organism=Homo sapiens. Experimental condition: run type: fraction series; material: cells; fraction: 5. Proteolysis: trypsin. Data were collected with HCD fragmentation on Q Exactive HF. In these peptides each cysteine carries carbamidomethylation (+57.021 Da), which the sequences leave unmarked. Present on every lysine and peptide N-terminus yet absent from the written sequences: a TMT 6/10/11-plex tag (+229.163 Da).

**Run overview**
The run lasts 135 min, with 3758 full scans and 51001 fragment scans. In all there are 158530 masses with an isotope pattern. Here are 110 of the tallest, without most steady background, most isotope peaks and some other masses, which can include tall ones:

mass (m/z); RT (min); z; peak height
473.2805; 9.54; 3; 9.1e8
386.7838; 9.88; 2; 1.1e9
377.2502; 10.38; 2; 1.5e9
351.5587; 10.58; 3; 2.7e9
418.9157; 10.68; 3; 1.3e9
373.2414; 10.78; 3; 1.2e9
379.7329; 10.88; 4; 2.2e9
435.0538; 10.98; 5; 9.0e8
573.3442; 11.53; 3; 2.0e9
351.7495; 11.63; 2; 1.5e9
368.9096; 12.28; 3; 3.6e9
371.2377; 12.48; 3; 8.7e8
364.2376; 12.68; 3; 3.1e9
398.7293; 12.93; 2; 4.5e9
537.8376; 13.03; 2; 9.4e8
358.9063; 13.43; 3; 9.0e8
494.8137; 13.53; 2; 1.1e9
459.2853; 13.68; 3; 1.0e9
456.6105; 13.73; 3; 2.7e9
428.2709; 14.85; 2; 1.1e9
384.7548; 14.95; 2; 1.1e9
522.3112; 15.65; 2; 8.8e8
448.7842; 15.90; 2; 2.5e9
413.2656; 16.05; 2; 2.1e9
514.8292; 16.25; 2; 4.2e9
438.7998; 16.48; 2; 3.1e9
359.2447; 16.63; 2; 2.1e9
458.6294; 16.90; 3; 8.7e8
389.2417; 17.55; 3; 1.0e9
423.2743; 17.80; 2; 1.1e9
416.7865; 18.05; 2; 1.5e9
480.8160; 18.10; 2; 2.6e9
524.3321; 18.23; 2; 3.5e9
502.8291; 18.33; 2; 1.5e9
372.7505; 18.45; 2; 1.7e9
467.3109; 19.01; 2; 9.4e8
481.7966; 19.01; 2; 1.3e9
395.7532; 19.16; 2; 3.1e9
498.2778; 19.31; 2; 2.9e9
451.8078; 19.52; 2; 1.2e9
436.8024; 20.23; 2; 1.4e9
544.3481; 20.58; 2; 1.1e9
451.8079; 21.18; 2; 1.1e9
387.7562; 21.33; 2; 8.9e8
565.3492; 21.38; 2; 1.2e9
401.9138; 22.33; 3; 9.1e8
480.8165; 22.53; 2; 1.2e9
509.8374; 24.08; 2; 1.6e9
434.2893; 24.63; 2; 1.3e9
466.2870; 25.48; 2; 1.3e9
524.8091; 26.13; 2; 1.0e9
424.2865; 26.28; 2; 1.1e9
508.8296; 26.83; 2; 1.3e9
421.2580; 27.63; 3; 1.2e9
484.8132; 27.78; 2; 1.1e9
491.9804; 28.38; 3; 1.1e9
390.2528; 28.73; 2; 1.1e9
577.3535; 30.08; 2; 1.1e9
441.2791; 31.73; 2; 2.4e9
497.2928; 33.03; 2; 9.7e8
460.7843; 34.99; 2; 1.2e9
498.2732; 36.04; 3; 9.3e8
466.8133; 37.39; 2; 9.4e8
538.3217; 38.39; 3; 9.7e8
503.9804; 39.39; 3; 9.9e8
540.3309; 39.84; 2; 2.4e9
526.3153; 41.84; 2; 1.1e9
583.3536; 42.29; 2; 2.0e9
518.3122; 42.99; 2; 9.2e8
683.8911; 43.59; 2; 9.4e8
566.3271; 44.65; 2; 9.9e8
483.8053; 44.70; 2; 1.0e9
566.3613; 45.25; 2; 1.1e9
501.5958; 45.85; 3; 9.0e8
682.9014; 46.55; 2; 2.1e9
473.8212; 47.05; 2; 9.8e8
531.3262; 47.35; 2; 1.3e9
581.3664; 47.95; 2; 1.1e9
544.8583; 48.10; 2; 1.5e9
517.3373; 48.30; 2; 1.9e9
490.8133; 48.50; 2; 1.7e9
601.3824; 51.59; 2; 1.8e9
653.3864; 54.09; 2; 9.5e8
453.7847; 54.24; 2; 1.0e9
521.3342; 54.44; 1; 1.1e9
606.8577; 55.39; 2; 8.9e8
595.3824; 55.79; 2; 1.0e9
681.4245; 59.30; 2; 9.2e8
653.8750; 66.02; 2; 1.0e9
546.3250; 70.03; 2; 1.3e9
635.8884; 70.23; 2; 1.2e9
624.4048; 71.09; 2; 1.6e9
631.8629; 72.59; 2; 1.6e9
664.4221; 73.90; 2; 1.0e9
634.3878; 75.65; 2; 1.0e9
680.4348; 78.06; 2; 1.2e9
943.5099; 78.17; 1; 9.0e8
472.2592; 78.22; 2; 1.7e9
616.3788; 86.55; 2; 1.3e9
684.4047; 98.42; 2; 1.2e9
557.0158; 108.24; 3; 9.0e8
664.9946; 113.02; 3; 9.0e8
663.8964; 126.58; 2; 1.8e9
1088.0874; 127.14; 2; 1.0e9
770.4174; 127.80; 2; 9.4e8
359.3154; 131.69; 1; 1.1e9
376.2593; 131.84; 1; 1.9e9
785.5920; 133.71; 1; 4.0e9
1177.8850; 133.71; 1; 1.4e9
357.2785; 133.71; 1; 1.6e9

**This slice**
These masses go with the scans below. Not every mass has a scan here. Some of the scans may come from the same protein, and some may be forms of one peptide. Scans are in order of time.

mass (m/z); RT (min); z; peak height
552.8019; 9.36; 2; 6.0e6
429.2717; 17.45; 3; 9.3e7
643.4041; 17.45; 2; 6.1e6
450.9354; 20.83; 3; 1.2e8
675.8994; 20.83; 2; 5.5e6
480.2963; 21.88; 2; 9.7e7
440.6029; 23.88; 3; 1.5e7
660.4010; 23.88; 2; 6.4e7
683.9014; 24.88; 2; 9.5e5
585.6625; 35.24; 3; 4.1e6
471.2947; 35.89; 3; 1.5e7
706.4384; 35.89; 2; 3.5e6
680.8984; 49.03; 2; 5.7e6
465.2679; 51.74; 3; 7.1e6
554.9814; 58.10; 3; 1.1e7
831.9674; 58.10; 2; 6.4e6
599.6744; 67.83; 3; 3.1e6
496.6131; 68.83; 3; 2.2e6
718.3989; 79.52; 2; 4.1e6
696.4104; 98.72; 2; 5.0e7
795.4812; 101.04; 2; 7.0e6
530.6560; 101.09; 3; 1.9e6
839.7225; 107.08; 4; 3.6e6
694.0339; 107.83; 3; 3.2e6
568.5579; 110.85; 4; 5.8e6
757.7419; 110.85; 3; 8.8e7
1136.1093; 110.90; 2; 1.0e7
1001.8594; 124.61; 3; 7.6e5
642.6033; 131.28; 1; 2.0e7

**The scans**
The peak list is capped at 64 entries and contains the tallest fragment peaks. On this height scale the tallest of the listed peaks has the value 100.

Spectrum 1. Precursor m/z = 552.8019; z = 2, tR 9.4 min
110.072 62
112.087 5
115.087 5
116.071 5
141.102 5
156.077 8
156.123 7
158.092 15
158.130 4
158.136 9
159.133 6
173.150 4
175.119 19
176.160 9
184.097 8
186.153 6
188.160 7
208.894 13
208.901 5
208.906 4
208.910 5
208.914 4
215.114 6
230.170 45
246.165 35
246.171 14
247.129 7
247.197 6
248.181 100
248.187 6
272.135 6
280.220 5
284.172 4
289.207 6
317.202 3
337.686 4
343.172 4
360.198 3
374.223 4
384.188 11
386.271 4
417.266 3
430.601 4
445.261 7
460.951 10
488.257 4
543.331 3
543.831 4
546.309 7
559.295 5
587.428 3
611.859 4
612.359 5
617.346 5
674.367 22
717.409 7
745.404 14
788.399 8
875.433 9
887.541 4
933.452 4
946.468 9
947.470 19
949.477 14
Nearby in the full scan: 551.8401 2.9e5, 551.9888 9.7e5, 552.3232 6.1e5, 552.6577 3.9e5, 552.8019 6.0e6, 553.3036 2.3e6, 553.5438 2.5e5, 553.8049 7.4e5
Peptide: SGATAGAAGGR
Probability: 99%
Also possible: n/a
Source protein: T-complex protein 1 subunit delta (CCT4, P50991)
Ion assignments: intact tag at 230.170 | b6 at 674.367 | y1 at 175.119 | y1-NH3 at 158.092 | b7 at 745.404 | y10 at 788.399 | b4 at 546.309 | a7 at 717.409 | b3 at 445.261 | a1 at 289.207 | y3-NH3 at 272.135 | y2-NH3 at 215.114 | immonium R-NH3 at 112.087 | y7 at 559.295 | b5 at 617.346 | b2 at 374.223 | y6 at 488.257 | y4-NH3 at 343.172 | b1 at 317.202 | y4 at 360.198 | a3 at 417.266

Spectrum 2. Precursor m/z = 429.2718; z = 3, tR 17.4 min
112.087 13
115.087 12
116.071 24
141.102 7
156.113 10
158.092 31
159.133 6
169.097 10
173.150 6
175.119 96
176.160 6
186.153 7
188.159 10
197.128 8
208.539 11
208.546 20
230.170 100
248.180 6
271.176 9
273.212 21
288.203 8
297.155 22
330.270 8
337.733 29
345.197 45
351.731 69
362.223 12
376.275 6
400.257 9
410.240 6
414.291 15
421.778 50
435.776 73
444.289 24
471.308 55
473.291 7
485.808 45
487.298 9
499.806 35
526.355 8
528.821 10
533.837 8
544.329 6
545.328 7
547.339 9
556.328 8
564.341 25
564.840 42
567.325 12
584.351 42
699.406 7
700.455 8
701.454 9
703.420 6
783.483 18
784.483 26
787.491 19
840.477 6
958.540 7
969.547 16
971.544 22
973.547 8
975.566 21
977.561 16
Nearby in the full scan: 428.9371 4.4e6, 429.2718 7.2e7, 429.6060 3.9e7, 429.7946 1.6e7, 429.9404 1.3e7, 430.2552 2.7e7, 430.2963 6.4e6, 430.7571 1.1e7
Peptide: DKPAQIR
Probability: 99%
Also possible: n/a
Source protein: T-complex protein 1 subunit delta (CCT4, P50991)
Ion assignments: intact tag at 230.170 | y1 at 175.119 | b4 2+ at 435.776 | b2 2+ at 351.731 | y6 2+ at 471.308 | b1 at 345.197 | y5 at 584.351 | b5 2+ at 499.806 | y1-NH3 at 158.092 | int. PAQ at 297.155 | immonium R-NH3 at 112.087 | y5-NH3 at 567.325 | b6-H2O 2+ at 547.339 | b3 2+ at 400.257 | y2-NH3 at 271.176 | y4 at 487.298 | int. KPA at 526.355 | y2 at 288.203 | int. PAQI at 410.240

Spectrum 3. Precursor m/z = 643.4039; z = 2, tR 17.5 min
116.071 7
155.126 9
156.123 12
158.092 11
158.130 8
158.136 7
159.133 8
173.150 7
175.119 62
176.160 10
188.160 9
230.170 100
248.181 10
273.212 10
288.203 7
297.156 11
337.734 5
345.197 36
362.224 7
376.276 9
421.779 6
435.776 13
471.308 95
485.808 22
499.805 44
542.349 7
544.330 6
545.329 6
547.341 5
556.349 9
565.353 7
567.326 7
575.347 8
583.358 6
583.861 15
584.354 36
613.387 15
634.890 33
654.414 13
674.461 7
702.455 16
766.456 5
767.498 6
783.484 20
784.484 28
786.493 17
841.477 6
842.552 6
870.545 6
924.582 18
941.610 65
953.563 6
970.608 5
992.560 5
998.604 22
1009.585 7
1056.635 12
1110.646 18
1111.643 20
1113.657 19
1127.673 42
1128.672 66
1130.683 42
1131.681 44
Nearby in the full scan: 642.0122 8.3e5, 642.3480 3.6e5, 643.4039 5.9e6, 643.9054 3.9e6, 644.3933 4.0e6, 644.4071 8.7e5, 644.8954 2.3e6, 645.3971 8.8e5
Same neutral mass as scan 2, at another charge and at about the same time. Shared peaks include scan 2's b1, b4 2+, b5 2+, y1, y2, y5 and y6 2+.
Peptide: DKPAQIR
Probability: 95%
Also possible: n/a
Source protein: T-complex protein 1 subunit delta (CCT4, P50991)
Ion assignments: intact tag at 230.170 | y6 2+ at 471.308 | y6 at 941.610 | y1 at 175.119 | b5 2+ at 499.805 | b1 at 345.197 | y5 at 584.354 | p-NH3 2+ at 634.890 | b5 at 998.604 | y6-NH3 at 924.582 | b2 at 702.455 | int. KPAQ at 654.414 | b4 2+ at 435.776 | int. PAQ at 297.156 | y1-NH3 at 158.092 | b6 2+ at 556.349 | a2 at 674.461 | y2 at 288.203 | y5-NH3 at 567.326 | b4 at 870.545 | a4 at 842.552 | a5 at 970.608 | b6-H2O 2+ at 547.341

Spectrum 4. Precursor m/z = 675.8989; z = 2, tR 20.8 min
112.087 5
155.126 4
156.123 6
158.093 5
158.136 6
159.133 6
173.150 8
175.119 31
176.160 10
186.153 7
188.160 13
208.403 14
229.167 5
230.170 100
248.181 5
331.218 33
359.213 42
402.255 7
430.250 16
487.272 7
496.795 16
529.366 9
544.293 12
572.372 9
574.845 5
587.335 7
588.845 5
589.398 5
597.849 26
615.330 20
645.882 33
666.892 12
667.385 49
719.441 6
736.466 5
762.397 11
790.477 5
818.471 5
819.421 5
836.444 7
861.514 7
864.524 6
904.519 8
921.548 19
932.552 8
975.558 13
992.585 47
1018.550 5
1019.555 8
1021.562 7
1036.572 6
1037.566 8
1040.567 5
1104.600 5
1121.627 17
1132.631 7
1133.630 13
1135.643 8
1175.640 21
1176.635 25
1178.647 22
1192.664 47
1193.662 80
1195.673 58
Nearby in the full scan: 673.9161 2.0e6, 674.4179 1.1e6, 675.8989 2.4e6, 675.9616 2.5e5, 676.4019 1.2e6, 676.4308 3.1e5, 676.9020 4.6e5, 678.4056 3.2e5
Peptide: EAGGAFGKR
Probability: 99%
Also possible: n/a
Source protein: ATPase inhibitor, mitochondrial (ATP5IF1, Q9UII2)
Ion assignments: intact tag at 230.170 | p-NH3 2+ at 667.385 | y8 at 992.585 | b1 at 359.213 | a1 at 331.218 | y1 at 175.119 | b5 at 615.330 | y7 at 921.548 | y8 2+ at 496.795 | b2 at 430.250 | y8-NH3 at 975.558 | p-H2O 2+ at 666.892 | b4 at 544.293 | b6 at 762.397 | y3-NH3 at 572.372 | y7-NH3 at 904.519 | a5 at 587.335 | a2 at 402.255 | b3 at 487.272 | y4-NH3 at 719.441 | y6 at 864.524 | b8 2+ at 588.845 | b7 at 819.421 | y3 at 589.398 | y4 at 736.466 | y5-NH3 at 790.477 | immonium R-NH3 at 112.087 | y1-NH3 at 158.093

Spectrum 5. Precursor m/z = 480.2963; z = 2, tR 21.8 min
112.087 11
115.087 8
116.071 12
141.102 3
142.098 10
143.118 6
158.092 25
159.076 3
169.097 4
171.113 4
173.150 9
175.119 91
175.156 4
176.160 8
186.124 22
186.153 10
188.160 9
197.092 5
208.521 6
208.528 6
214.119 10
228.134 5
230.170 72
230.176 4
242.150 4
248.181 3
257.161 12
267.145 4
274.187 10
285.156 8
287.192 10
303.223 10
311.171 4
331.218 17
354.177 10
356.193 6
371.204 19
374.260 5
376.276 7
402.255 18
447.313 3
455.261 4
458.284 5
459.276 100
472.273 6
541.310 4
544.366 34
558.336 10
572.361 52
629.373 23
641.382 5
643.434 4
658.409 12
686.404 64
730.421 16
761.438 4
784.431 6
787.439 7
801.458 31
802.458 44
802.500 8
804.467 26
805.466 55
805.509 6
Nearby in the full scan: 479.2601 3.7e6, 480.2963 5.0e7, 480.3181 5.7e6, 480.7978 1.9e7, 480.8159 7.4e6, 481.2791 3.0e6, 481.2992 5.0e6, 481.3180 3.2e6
Peptide: TAGINVR
Probability: 99%
Also possible: n/a
Source protein: T-complex protein 1 subunit delta (CCT4, P50991)
Ion assignments: b3 at 459.276 | y1 at 175.119 | intact tag at 230.170 | b5 at 686.404 | b4 at 572.361 | a4 at 544.366 | y1-NH3 at 158.092 | y6 at 629.373 | int. NV-CO at 186.124 | y3-NH3 at 371.204 | b2 at 402.255 | b1 at 331.218 | y2-NH3 at 257.161 | a5 at 658.409 | immonium R-NH3 at 112.087 | a1 at 303.223 | y5 at 558.336 | y2 at 274.187 | int. NV at 214.119 | int. GIN at 285.156 | int. AGIN at 356.193 | int. GI-CO at 143.118 | int. IN at 228.134 | a2 at 374.260 | int. GI at 171.113 | y5-NH3 at 541.310 | int. AGI at 242.150

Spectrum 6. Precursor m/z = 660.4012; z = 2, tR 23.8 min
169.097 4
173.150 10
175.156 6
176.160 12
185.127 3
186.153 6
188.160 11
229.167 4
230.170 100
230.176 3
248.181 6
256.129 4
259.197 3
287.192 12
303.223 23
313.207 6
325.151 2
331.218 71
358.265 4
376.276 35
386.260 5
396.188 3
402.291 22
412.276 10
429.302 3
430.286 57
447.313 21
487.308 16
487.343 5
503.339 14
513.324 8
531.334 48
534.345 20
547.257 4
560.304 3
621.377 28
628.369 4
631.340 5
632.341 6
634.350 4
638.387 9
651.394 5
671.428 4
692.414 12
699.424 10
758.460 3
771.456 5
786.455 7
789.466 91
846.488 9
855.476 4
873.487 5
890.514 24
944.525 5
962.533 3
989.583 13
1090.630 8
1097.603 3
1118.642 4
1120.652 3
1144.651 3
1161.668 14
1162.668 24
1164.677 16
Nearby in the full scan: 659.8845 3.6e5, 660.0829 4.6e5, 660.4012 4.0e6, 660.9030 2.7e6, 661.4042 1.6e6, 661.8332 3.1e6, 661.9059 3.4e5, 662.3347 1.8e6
Peptide: TVTPASSAK
Probability: 99%
Also possible: n/a
Source protein: Dihydropyrimidinase-related protein 2 (DPYSL2, Q16555)
Ion assignments: intact tag at 230.170 | y6 at 789.466 | b1 at 331.218 | b2 at 430.286 | b3 at 531.334 | y1 at 376.276 | y4 at 621.377 | y7 at 890.514 | a1 at 303.223 | a2 at 402.291 | y2 at 447.313 | y3 at 534.345 | a3 at 503.339 | y8 at 989.583 | y5 at 692.414 | b2-H2O at 412.276 | b5 at 699.424 | b3-H2O at 513.324 | b6 at 786.455 | b7 at 873.487 | y6-H2O at 771.456 | p-H2O 2+ at 651.394 | b8 at 944.525 | a5 at 671.428 | int. PA at 169.097 | y1-H2O at 358.265 | b7-H2O at 855.476 | int. PAS at 256.129 | a6 at 758.460 | y2-H2O at 429.302

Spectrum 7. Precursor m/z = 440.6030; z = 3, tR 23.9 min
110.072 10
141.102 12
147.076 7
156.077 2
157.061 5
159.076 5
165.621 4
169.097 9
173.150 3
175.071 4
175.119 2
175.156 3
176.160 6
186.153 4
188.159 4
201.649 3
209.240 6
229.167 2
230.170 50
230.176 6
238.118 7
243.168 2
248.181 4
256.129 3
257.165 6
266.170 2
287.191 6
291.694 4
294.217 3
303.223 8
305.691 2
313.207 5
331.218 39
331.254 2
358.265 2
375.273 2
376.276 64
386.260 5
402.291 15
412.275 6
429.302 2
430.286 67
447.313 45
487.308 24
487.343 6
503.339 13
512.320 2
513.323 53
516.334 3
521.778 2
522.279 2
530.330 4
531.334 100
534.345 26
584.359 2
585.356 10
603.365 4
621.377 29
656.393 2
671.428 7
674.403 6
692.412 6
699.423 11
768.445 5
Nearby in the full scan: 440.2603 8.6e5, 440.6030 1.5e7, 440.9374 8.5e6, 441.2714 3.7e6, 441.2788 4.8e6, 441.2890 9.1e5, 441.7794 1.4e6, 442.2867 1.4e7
Same neutral mass as scan 6, in a different charge state and at about the same time. Shared peaks include scan 6's b2, b3, b5, y1, y2, y3, y4 and y5.
Peptide: TVTPASSAK
Probability: 99%
Also possible: n/a
Source protein: Dihydropyrimidinase-related protein 2 (DPYSL2, Q16555)
Ion assignments: b3 at 531.334 | b2 at 430.286 | y1 at 376.276 | b3-H2O at 513.323 | intact tag at 230.170 | y2 at 447.313 | b1 at 331.218 | y4 at 621.377 | y3 at 534.345 | a2 at 402.291 | a3 at 503.339 | int. PA-CO at 141.102 | b5 at 699.423 | int. PA at 169.097 | a1 at 303.223 | int. PAS-H2O at 238.118 | a5 at 671.428 | int. SS-CO at 147.076 | b2-H2O at 412.275 | y5-H2O at 674.403 | y5 at 692.412 | int. AS at 159.076 | b6-H2O at 768.445 | int. SS-H2O at 157.061 | y4-H2O at 603.365 | int. SS at 175.071 | int. PAS at 256.129 | y3-H2O at 516.334 | y1-H2O at 358.265 | y2-H2O at 429.302

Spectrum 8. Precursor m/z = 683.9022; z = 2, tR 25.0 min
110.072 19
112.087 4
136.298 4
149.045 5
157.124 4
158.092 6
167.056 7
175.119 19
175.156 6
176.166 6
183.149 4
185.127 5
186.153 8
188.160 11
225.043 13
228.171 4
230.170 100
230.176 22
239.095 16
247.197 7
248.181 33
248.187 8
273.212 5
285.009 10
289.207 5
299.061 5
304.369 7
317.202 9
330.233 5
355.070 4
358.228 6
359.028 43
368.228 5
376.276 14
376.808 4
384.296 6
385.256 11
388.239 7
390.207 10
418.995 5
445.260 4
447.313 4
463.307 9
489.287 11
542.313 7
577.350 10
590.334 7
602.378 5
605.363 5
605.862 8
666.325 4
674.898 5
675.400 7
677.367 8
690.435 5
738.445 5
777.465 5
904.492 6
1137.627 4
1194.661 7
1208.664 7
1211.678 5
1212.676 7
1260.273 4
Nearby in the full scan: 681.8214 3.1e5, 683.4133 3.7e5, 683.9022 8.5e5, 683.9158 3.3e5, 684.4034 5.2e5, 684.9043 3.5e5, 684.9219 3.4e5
Peptide: SATTSLNSK
Probability: 99%
Also possible: n/a
Source protein: T-complex protein 1 subunit delta (CCT4, P50991)
Ion assignments: intact tag at 230.170 | y1 at 376.276 | b3 at 489.287 | y3 at 577.350 | b1 at 317.202 | y2 at 463.307 | b5 at 677.367 | p-H2O 2+ iso1 at 675.400 | b2 at 388.239 | b4 at 590.334 | b7 at 904.492 | a1 at 289.207 | y5 at 777.465 | p-H2O 2+ at 674.898 | y4 at 690.435

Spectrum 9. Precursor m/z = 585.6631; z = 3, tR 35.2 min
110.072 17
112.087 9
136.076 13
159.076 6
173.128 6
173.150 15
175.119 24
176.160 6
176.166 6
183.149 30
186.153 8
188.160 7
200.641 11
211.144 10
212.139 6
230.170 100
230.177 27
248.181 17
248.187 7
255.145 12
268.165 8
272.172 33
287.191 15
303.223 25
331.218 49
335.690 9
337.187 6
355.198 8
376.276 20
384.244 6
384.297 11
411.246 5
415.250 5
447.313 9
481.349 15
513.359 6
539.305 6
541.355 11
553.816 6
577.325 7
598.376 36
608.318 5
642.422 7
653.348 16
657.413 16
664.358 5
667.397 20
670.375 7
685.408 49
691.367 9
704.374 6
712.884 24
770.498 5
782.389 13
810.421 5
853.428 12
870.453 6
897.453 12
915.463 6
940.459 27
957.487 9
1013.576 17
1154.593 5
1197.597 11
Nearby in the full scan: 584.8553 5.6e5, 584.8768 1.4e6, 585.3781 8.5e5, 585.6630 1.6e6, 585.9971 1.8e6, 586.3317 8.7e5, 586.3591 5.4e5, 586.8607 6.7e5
Peptide: TPLGSISAENQRPR
Probability: 99%
Also possible: n/a
Source protein: Protein TANC1 (TANC1, Q9C0D5)
Ion assignments: intact tag at 230.170 | b1 at 331.218 | b5 at 685.408 | b4 at 598.376 | y2 at 272.172 | int. PL-CO at 183.149 | y8-NH3 at 940.459 | a1 at 303.223 | y13 2+ at 712.884 | y1 at 175.119 | b5-H2O at 667.397 | a5 at 657.413 | y5-NH3 at 653.348 | y6-NH3 at 782.389 | y2-NH3 at 255.145 | y7-NH3 at 853.428 | y11-NH3 at 1197.597 | b3 at 541.355 | int. PL at 211.144 | y5 2+ at 335.690 | immonium R-NH3 at 112.087 | y8 at 957.487 | int. PLG at 268.165 | int. PLGS at 355.198 | y5 at 670.375 | y4-NH3 at 539.305 | a3 at 513.359 | y7 at 870.453 | y13-NH3 2+ at 704.374 | int. SA at 159.076 | y12 2+ at 664.358 | y3-NH3 at 411.246

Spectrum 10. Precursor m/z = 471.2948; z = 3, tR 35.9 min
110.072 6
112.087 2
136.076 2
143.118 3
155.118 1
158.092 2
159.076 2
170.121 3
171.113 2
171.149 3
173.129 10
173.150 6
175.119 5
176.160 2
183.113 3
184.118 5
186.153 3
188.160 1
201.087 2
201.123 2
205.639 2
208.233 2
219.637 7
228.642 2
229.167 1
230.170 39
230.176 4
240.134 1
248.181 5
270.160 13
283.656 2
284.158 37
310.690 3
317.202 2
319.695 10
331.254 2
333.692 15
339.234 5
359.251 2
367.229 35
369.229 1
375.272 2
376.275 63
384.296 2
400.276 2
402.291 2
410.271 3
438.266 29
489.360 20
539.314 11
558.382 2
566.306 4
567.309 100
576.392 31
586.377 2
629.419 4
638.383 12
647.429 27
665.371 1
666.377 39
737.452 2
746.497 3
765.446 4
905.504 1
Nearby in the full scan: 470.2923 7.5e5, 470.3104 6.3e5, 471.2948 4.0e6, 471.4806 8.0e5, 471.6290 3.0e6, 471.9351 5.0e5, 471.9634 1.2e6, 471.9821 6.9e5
Peptide: HAEVVASIK
Probability: 99%
Also possible: n/a
Source protein: Na(+)/H(+) exchange regulatory cofactor NHE-RF2 (NHERF2, Q15599)
Ion assignments: b3 at 567.309 | y1 at 376.275 | b4 at 666.377 | intact tag at 230.170 | b3 2+ at 284.158 | b1 at 367.229 | y3 at 576.392 | b2 at 438.266 | y4 at 647.429 | y2 at 489.360 | b4 2+ at 333.692 | a4 at 638.383 | a3 at 539.314 | int. SI-CO at 173.129 | b2 2+ at 219.637 | immonium H at 110.072 | a1 at 339.234 | b1 2+ at 184.118 | b5 at 765.446 | y4-H2O at 629.419 | y5 at 746.497 | int. VA-CO at 143.118 | a2 at 410.271 | int. SI-H2O at 183.113 | int. AS at 159.076 | int. VA at 171.113 | int. AE at 201.087 | a5 at 737.452 | int. SI at 201.123 | y3-H2O at 558.382 | y1-NH3 at 359.251 | b7-H2O at 905.504

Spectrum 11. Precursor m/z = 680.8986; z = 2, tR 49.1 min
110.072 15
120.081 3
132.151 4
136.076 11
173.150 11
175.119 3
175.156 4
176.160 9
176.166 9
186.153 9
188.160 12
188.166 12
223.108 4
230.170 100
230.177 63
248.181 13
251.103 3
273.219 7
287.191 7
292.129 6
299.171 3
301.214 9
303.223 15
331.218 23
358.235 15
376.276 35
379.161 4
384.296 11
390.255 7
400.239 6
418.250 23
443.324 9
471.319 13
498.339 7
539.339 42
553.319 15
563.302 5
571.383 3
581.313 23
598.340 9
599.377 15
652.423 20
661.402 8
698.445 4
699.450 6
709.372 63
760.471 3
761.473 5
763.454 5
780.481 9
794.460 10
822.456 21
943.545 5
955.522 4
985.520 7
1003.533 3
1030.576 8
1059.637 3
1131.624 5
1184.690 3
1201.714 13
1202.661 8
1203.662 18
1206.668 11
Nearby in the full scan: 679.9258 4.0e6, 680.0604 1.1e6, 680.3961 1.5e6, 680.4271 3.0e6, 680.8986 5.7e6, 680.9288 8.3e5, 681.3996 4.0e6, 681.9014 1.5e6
Peptide: TSYQIYK
Probability: 99%
Also possible: n/a
Source protein: Tetratricopeptide repeat protein 39B (TTC39B, Q5VTQ0)
Ion assignments: intact tag at 230.170 | b4 at 709.372 | y2 at 539.339 | y1 at 376.276 | b2 at 418.250 | b3 at 581.313 | b1 at 331.218 | b5 at 822.456 | y3 at 652.423 | a3 at 553.319 | a1 at 303.223 | immonium Y at 136.076 | a5 at 794.460 | y4 at 780.481 | y6 at 1030.576 | b6 at 985.520 | a2 at 390.255 | b2-H2O at 400.239 | int. YQ at 292.129 | y4-NH3 at 763.454 | y5 at 943.545 | b3-H2O at 563.302 | int. SYQ at 379.161 | int. SY-CO at 223.108 | int. SY at 251.103

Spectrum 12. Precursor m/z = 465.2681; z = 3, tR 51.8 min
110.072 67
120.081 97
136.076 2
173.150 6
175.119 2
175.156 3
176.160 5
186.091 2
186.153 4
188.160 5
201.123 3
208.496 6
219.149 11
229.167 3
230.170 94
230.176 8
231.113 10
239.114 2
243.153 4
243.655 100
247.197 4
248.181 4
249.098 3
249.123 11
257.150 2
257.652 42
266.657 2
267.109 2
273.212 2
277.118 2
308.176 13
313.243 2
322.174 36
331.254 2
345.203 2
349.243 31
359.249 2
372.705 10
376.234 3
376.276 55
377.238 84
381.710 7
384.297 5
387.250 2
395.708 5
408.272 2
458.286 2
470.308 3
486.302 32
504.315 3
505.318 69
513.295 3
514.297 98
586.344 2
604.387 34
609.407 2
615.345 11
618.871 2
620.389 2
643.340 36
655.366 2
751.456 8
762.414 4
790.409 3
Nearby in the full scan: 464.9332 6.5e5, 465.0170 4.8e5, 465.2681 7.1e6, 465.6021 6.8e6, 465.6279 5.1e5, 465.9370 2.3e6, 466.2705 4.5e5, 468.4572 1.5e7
Peptide: FHEFVEK
Probability: 99%
Also possible: n/a
Source protein: Hypoxia-inducible factor 1-alpha inhibitor (HIF1AN, Q9NWT6)
Ion assignments: b2 at 514.297 | immonium F at 120.081 | intact tag at 230.170 | b1 at 377.238 | y2 at 505.318 | immonium H at 110.072 | y1 at 376.276 | b2 2+ at 257.652 | b3 at 643.340 | b3 2+ at 322.174 | y3 at 604.387 | a2 at 486.302 | a1 at 349.243 | a3 at 615.345 | int. EF-CO at 249.123 | y4 at 751.456 | b4 2+ at 395.708 | a4 at 762.414 | b4 at 790.409 | int. HE-H2O at 249.098 | y4 2+ at 376.234 | int. HE at 267.109 | int. EF at 277.118 | y1-NH3 at 359.249 | int. HE-CO at 239.114

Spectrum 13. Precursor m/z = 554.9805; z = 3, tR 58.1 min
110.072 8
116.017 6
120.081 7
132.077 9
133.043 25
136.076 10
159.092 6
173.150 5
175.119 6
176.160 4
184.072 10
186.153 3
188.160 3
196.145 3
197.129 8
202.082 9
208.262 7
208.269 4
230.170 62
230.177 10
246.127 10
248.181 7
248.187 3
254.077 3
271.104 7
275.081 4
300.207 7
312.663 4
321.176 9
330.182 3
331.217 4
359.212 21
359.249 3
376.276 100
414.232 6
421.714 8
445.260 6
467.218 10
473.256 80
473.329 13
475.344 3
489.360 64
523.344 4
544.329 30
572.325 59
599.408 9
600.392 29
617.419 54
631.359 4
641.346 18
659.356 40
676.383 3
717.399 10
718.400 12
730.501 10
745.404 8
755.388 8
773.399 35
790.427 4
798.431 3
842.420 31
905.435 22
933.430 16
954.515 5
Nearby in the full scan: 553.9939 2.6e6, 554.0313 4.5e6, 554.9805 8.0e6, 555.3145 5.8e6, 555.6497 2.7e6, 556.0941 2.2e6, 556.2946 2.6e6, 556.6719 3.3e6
Peptide: ENVSNCIQLK
Probability: 99%
Also possible: n/a
Source protein: Malignant T-cell-amplified sequence 1 (MCTS1, Q9ULC4)
Ion assignments: y1 at 376.276 | b2 at 473.256 | y2 at 489.360 | intact tag at 230.170 | b3 at 572.325 | y3 at 617.419 | b4 at 659.356 | b5 at 773.399 | a3 at 544.329 | y3-NH3 at 600.392 | immonium C(cam) at 133.043 | a6 at 905.435 | b1 at 359.212 | b4-H2O at 641.346 | b6 at 933.430 | int. SN-H2O at 184.072 | y4 at 730.501 | int. SN at 202.082 | y3-H2O at 599.408 | a5 at 745.404 | b5-H2O at 755.388 | a2 at 445.260 | a1 at 331.217 | a4 at 631.359 | int. NC at 275.081 | y1-NH3 at 359.249

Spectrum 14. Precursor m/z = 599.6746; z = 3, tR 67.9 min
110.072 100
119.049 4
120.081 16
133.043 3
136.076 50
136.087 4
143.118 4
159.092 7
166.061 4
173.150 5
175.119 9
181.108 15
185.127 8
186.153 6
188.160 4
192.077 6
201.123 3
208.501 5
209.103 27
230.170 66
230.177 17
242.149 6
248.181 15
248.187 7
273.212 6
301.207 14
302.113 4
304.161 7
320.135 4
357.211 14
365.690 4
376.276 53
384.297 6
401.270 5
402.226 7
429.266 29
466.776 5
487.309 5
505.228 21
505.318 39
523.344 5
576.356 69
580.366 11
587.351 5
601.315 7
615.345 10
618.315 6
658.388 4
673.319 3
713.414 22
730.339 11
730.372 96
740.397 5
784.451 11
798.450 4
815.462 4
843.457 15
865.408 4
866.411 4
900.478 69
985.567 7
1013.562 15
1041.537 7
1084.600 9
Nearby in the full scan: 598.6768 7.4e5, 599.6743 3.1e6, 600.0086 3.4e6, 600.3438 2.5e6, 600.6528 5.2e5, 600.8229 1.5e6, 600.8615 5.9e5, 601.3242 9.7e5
Peptide: AQWDIGIAHAEK
Probability: 99%
Also possible: n/a
Source protein: Histone-lysine N-methyltransferase NSD3 (NSD3, Q9BZ95)
Ion assignments: immonium H at 110.072 | b4 at 730.372 | b6 at 900.478 | y3 at 576.356 | intact tag at 230.170 | y1 at 376.276 | y2 at 505.318 | b2 at 429.266 | int. AH at 209.103 | y4 at 713.414 | b7 at 1013.562 | b5 at 843.457 | int. AH-CO at 181.108 | y4 2+ at 357.211 | b1 at 301.207 | y5 at 784.451 | b3 at 615.345 | b8 at 1084.600 | int. IA at 185.127 | a7 at 985.567 | immonium W at 159.092 | int. GIA at 242.149 | a1 at 273.212 | y2-H2O at 487.309 | a3 at 587.351 | y11-NH3 2+ at 740.397 | a2 at 401.270 | a5 at 815.462 | int. WD at 302.113

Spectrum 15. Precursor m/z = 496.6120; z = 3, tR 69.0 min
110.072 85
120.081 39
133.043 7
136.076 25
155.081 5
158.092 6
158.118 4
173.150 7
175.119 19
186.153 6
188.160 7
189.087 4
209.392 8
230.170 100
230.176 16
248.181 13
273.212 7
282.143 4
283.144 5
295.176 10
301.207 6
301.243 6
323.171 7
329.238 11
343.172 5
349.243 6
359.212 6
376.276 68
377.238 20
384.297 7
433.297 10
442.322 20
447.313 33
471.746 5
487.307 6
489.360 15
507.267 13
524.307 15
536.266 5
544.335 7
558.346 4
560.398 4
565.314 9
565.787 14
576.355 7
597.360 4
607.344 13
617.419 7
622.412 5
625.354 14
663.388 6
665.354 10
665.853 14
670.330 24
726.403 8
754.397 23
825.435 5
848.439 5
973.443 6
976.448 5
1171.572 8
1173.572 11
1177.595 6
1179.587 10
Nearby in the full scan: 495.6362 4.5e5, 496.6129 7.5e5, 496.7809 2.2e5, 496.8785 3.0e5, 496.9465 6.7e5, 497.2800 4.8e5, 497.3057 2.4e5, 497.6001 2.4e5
Peptide: FFTEASEAK
Probability: 99%
Also possible: n/a
Source protein: Cotranscriptional regulator ARB2A (ARB2A, Q8WUF8)
Ion assignments: intact tag at 230.170 | y1 at 376.276 | immonium F at 120.081 | y2 at 447.313 | b4 at 754.397 | b1 at 377.238 | b2 at 524.307 | b3 at 625.354 | b3-H2O at 607.344 | a4 at 726.403 | y3 at 576.355 | y4 at 663.388 | a1 at 349.243 | b5 at 825.435 | y3-H2O at 558.346 | a3 at 597.360

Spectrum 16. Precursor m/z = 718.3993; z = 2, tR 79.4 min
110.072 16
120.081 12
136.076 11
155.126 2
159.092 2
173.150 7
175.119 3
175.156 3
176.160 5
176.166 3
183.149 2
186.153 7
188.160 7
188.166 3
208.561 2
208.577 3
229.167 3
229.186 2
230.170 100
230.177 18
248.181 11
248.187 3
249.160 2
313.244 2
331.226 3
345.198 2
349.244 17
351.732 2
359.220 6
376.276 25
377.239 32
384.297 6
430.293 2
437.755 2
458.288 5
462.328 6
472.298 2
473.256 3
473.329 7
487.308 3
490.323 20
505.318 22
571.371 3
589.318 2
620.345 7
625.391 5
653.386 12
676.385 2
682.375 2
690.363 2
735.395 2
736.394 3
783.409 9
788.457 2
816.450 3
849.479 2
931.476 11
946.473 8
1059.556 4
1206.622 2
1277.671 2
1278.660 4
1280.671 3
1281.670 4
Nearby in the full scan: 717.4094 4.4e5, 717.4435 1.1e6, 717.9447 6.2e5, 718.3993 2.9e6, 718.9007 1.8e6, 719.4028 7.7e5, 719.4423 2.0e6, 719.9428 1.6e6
Peptide: FLYYDEK
Probability: 99%
Also possible: n/a
Source protein: Hypoxia-inducible factor 1-alpha inhibitor (HIF1AN, Q9NWT6)
Ion assignments: intact tag at 230.170 | b1 at 377.239 | y1 at 376.276 | y2 at 505.318 | b2 at 490.323 | a1 at 349.244 | immonium F at 120.081 | b3 at 653.386 | b5 at 931.476 | immonium Y at 136.076 | y4 at 783.409 | y5 at 946.473 | y3 at 620.345 | a2 at 462.328 | a3 at 625.391 | y6 at 1059.556 | y2-H2O at 487.308 | b4 at 816.450 | a4 at 788.457

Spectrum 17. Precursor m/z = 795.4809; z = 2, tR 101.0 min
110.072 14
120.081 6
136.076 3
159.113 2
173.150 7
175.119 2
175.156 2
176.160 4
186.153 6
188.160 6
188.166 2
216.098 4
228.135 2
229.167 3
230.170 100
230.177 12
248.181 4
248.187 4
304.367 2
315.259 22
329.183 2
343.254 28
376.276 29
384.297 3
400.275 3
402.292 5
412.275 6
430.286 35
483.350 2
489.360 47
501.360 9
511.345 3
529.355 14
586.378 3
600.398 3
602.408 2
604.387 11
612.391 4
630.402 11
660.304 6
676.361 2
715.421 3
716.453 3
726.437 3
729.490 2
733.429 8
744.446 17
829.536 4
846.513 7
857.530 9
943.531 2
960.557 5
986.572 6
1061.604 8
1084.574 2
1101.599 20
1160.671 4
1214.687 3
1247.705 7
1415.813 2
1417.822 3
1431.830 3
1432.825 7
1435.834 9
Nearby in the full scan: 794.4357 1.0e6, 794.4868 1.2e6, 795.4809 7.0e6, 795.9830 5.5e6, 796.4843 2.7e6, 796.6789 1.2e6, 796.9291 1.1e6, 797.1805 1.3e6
Peptide: LSVTNLEDLK
Probability: 99%
Also possible: n/a
Source protein: Diacylglycerol lipase-beta (DAGLB, Q8NCG7)
Ion assignments: intact tag at 230.170 | y2 at 489.360 | b2 at 430.286 | y1 at 376.276 | b1 at 343.254 | a1 at 315.259 | b8 at 1101.599 | b5 at 744.446 | b3 at 529.355 | b4 at 630.402 | y3 at 604.387 | a3 at 501.360 | b6 at 857.530 | y7 at 1061.604 | y4 at 733.429 | y5 at 846.513 | y9 at 1247.705 | b7 at 986.572 | b2-H2O at 412.275 | a2 at 402.292 | y6 at 960.557 | a6 at 829.536 | b4-H2O at 612.391 | int. TN at 216.098 | y8 at 1160.671 | b3-H2O at 511.345 | y3-H2O at 586.378 | b5-H2O at 726.437 | b9 at 1214.687 | a5 at 716.453 | y4-H2O at 715.421 | int. TNL at 329.183 | y6-NH3 at 943.531 | int. NL at 228.135 | a4 at 602.408 | b8-NH3 at 1084.574

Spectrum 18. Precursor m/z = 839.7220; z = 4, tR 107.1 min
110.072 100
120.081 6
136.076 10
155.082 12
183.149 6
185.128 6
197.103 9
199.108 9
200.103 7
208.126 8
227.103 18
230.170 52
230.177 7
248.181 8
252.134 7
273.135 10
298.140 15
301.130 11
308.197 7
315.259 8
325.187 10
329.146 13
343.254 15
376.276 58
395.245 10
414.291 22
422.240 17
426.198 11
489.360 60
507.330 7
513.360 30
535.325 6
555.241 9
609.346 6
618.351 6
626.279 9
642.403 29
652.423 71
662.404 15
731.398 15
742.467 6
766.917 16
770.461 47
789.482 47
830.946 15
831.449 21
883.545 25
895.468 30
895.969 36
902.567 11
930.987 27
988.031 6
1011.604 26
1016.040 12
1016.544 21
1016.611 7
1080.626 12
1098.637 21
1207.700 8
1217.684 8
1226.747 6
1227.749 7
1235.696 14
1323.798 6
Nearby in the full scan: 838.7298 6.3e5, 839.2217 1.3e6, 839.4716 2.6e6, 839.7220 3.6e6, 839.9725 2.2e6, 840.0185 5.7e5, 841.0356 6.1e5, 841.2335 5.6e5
Peptide: LAVEQLQSHPEAQEALGPPLNIHYLK via the M+2 peak
Probability: 99%
Also possible: n/a
Source protein: Cytochrome c oxidase assembly factor 1 homolog (COA1, Q9GZY4)
Ion assignments: immonium H at 110.072 | y3 at 652.423 | y2 at 489.360 | y1 at 376.276 | intact tag at 230.170 | b5 at 770.461 | y4 at 789.482 | b14 2+ iso1 at 895.969 | b3 at 513.360 | b14 2+ at 895.468 | b4 at 642.403 | b15 2+ at 930.987 | b7 at 1011.604 | b6 at 883.545 | b2 at 414.291 | b17 2+ iso1 at 1016.544 | b13 2+ iso1 at 831.449 | b8 at 1098.637 | int. PE at 227.103 | int. PPLN at 422.240 | b12 2+ at 766.917 | b11 2+ at 731.398 | y9 2+ at 662.404 | int. PEA at 298.140 | b1 at 343.254 | b13 2+ at 830.946 | b9 at 1235.696 | int. EAQ at 329.146 | int. GP at 155.082 | b17 2+ at 1016.040 | b8-H2O at 1080.626 | int. PEAQ at 426.198 | int. HY at 301.130 | y5 at 902.567 | int. PLN at 325.187 | immonium Y at 136.076 | y4 2+ at 395.245 | int. HY-CO at 273.135 | int. PEAQE at 555.241 | int. PEAQEA at 626.279 | int. PE-CO at 199.108 | b9-H2O at 1217.684 | a1 at 315.259 | a9 at 1207.700 | int. AQ at 200.103 | y6 at 1016.611 | y8 iso1 at 1227.749 | int. PPL at 308.197 | int. GPP at 252.134 | y8 at 1226.747 | b9 2+ at 618.351 | b9-H2O 2+ at 609.346 | int. AL at 185.128 | int. PPLNI at 535.325 | y9 at 1323.798 | a5 at 742.467

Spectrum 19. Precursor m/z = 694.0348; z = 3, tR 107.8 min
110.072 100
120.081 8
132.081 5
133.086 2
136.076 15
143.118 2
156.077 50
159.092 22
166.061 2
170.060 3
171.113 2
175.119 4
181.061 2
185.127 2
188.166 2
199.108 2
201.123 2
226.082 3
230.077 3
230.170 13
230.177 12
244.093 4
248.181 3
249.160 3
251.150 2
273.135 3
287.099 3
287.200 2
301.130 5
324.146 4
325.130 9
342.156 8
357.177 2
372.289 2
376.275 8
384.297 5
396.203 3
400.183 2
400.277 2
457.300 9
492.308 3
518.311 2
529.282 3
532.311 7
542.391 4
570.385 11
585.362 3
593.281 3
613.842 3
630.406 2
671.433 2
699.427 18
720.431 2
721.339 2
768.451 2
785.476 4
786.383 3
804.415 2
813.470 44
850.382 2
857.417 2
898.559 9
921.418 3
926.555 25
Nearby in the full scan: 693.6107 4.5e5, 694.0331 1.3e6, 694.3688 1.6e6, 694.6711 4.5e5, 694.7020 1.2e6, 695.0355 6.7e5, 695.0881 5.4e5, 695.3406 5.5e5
Peptide: GIGIENIHYLNDGLWH
Probability: 99%
Also possible: n/a
Source protein: Malignant T-cell-amplified sequence 1 (MCTS1, Q9ULC4) (or a close relative)
Ion assignments: immonium H at 110.072 | y1 at 156.077 | b6 at 813.470 | b7 at 926.555 | immonium W at 159.092 | b5 at 699.427 | immonium Y at 136.076 | intact tag at 230.170 | b4 at 570.385 | b3 at 457.300 | a7 at 898.559 | y2 at 342.156 | b8 2+ at 532.311 | int. HY at 301.130 | a6 at 785.476 | y2-H2O at 324.146 | a4 at 542.391 | int. EN at 244.093 | int. EN-H2O at 226.082 | int. HY-CO at 273.135 | int. NDG at 287.099 | b9 2+ at 613.842 | int. ND at 230.077 | int. IH at 251.150 | b2 at 400.277 | a5 at 671.433 | int. LNDG at 400.183 | int. IG at 171.113 | int. IG-CO at 143.118 | int. IEN at 357.177

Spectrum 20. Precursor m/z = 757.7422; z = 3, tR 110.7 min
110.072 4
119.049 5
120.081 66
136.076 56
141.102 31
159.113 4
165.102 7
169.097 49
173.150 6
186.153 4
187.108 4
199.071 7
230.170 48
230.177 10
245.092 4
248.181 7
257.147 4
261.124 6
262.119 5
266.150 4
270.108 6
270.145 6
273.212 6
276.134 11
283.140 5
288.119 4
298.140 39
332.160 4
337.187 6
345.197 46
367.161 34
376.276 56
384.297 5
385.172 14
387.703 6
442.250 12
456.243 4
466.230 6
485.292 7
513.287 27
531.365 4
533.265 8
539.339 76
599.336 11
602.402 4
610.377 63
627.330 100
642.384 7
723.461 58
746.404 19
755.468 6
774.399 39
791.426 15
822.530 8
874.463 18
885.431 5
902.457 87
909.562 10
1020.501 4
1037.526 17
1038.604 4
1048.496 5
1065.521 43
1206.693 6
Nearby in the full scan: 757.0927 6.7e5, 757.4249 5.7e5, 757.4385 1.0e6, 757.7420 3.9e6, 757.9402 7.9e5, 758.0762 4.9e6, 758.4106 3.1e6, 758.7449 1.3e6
Peptide: DPANFQYPAESVLAYK
Probability: 99%
Also possible: n/a
Source protein: NAD(P)H dehydrogenase [quinone] 1 (NQO1, P15559)
Ion assignments: b4 at 627.330 | b6 at 902.457 | y2 at 539.339 | immonium F at 120.081 | y3 at 610.377 | y4 at 723.461 | y1 at 376.276 | immonium Y at 136.076 | int. PA at 169.097 | intact tag at 230.170 | b1 at 345.197 | b7 at 1065.521 | b5 at 774.399 | int. PAE at 298.140 | int. PA-CO at 141.102 | b3 at 513.287 | a5 at 746.404 | a6 at 874.463 | a7 at 1037.526 | int. PAES at 385.172 | b2 at 442.250 | a4 at 599.336 | int. FQ at 276.134 | y6 at 909.562 | y5 at 822.530 | a3 at 485.292 | int. AES-H2O at 270.108 | int. YP at 261.124 | y9 at 1206.693 | b6-NH3 at 885.431 | int. NF at 262.119 | int. PAN at 283.140 | b7-NH3 at 1048.496 | int. SV at 187.108 | int. YPA at 332.160 | int. SV-CO at 159.113 | y7 at 1038.604 | int. AES at 288.119

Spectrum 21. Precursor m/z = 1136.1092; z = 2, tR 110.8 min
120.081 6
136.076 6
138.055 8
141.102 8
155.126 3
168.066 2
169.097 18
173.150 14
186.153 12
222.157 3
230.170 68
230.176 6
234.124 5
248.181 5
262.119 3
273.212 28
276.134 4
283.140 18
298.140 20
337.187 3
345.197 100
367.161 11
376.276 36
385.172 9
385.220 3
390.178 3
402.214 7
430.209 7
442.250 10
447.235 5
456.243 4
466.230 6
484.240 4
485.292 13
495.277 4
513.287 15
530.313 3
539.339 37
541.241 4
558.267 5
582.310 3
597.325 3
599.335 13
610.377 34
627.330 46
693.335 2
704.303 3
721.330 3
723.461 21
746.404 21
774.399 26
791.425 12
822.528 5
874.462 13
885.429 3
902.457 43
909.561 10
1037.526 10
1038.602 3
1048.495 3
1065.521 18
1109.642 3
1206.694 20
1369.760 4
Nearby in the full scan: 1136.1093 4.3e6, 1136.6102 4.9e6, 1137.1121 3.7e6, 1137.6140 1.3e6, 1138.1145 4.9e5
Same neutral mass as scan 20, at another charge and at about the same time. The peaks in common include scan 20's y1, y2, y3, y4, y5, y6, y7 and y9.
Peptide: DPANFQYPAESVLAYK
Probability: 99%
Also possible: n/a
Source protein: NAD(P)H dehydrogenase [quinone] 1 (NQO1, P15559)
Ion assignments: b1 at 345.197 | intact tag at 230.170 | b4 at 627.330 | b6 at 902.457 | y2 at 539.339 | y1 at 376.276 | y3 at 610.377 | b5 at 774.399 | a5 at 746.404 | y4 at 723.461 | int. PAE at 298.140 | y9 at 1206.694 | int. PA at 169.097 | int. PAN at 283.140 | b7 at 1065.521 | b3 at 513.287 | a6 at 874.462 | a3 at 485.292 | a4 at 599.335 | b2 at 442.250 | y6 at 909.561 | a7 at 1037.526 | int. PAES at 385.172 | int. PA-CO at 141.102 | int. PANF at 430.209 | immonium F at 120.081 | immonium Y at 136.076 | y5 at 822.528 | int. PANFQ at 558.267 | int. NF-CO at 234.124 | int. FQ at 276.134 | b3-H2O at 495.277 | y10 at 1369.760 | int. PAESV at 484.240 | b6-NH3 at 885.429 | int. NFQ at 390.178 | int. NF at 262.119 | y7 at 1038.602 | int. PANFQY at 721.330 | b7-NH3 at 1048.495 | y8 at 1109.642 | int. PAESVL at 597.325

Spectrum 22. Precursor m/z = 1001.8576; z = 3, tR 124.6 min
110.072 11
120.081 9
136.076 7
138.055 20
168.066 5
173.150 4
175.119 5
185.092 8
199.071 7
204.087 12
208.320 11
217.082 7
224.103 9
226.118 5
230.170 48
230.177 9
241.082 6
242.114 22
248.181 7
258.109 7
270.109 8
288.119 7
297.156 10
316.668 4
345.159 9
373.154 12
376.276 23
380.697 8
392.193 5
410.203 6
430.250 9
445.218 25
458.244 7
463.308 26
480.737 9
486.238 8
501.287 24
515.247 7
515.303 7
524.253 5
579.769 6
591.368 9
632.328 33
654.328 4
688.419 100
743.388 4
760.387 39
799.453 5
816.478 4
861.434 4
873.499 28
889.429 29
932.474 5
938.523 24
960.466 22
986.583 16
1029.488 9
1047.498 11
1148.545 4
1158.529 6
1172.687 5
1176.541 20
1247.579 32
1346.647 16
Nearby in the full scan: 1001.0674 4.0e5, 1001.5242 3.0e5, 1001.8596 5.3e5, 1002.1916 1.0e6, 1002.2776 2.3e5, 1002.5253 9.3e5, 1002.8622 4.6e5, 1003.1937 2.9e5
Peptide: AEAMQEASEAVPSGMLSVLGQPQSK
Probability: 99%
Also possible: n/a
Source protein: Malonyl-CoA-acyl carrier protein transacylase, mitochondrial (MCAT, Q8IVS2)
Ion assignments: y4 at 688.419 | intact tag at 230.170 | b5 at 760.387 | b4 at 632.328 | b10 at 1247.579 | b6 at 889.429 | y6 at 873.499 | y2 at 463.308 | b3 at 501.287 | y1 at 376.276 | b7 at 960.466 | int. PSG at 242.114 | b9 at 1176.541 | b11 at 1346.647 | y7 at 986.583 | int. PSGM at 373.154 | b8 at 1047.498 | int. PSG-H2O at 224.103 | b8-H2O at 1029.488 | b2 at 430.250 | y3 at 591.368 | int. PSGML at 486.238 | int. PS at 185.092 | int. EAS-H2O at 270.109 | int. QE at 258.109 | int. SE at 217.082 | int. SE-H2O at 199.071 | int. EAS at 288.119 | b9-H2O at 1158.529 | y5-NH3 at 799.453 | y9 at 1172.687 | int. QP at 226.118 | a7 at 932.474 | a9 at 1148.545 | y5 at 816.478 | a6 at 861.434

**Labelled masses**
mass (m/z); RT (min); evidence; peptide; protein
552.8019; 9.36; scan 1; SGATAGAAGGR; CCT4
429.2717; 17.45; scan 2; DKPAQIR; CCT4
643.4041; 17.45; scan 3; DKPAQIR; CCT4
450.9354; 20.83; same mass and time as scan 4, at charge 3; EAGGAFGKR; ATP5IF1
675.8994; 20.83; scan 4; EAGGAFGKR; ATP5IF1
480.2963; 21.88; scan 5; TAGINVR; CCT4
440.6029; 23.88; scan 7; TVTPASSAK; DPYSL2
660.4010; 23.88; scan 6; TVTPASSAK; DPYSL2
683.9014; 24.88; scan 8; SATTSLNSK; CCT4
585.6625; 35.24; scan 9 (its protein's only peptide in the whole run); TPLGSISAENQRPR; TANC1 (rests on one peptide)
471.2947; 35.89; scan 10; HAEVVASIK; NHERF2
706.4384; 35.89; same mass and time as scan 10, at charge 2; HAEVVASIK; NHERF2
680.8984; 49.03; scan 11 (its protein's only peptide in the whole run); TSYQIYK; TTC39B (rests on one peptide)
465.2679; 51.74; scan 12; FHEFVEK; HIF1AN
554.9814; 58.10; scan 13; ENVSNCIQLK; MCTS1
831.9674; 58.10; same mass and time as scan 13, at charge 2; ENVSNCIQLK; MCTS1
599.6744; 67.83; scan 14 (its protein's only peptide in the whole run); AQWDIGIAHAEK; NSD3 (rests on one peptide)
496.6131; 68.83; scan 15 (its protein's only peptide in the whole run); FFTEASEAK; ARB2A (rests on one peptide)
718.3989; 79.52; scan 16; FLYYDEK; HIF1AN
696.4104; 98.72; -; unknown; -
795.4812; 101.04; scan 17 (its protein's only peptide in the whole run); LSVTNLEDLK; DAGLB (rests on one peptide)
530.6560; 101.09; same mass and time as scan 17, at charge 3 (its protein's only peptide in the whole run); LSVTNLEDLK; DAGLB (rests on one peptide)
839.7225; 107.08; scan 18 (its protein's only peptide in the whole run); LAVEQLQSHPEAQEALGPPLNIHYLK via the M+2 peak; COA1 (rests on one peptide)
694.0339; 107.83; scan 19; GIGIENIHYLNDGLWH; MCTS1 (or a close relative)
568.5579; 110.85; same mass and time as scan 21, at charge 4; DPANFQYPAESVLAYK; NQO1
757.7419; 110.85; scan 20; DPANFQYPAESVLAYK; NQO1
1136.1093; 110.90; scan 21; DPANFQYPAESVLAYK; NQO1
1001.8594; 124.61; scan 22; AEAMQEASEAVPSGMLSVLGQPQSK; MCAT
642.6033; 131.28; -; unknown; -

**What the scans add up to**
- Scans 1, 2, 3, 5 and 8: 4 peptides of T-complex protein 1 subunit delta (CCT4, P50991). These scans cover residues 9-19, 28-34, 166-174 and 490-496 of its 539 residues.
- Scans 12 and 16: 2 peptides of Hypoxia-inducible factor 1-alpha inhibitor (HIF1AN, Q9NWT6). These scans cover residues 100-106 and 125-131 of its 349 residues.
- Scans 13 and 19: 2 peptides of Malignant T-cell-amplified sequence 1 (MCTS1, Q9ULC4). These scans cover residues 9-18 and 161-176 of its 181 residues. 1 of the peptides could also come from a close relative.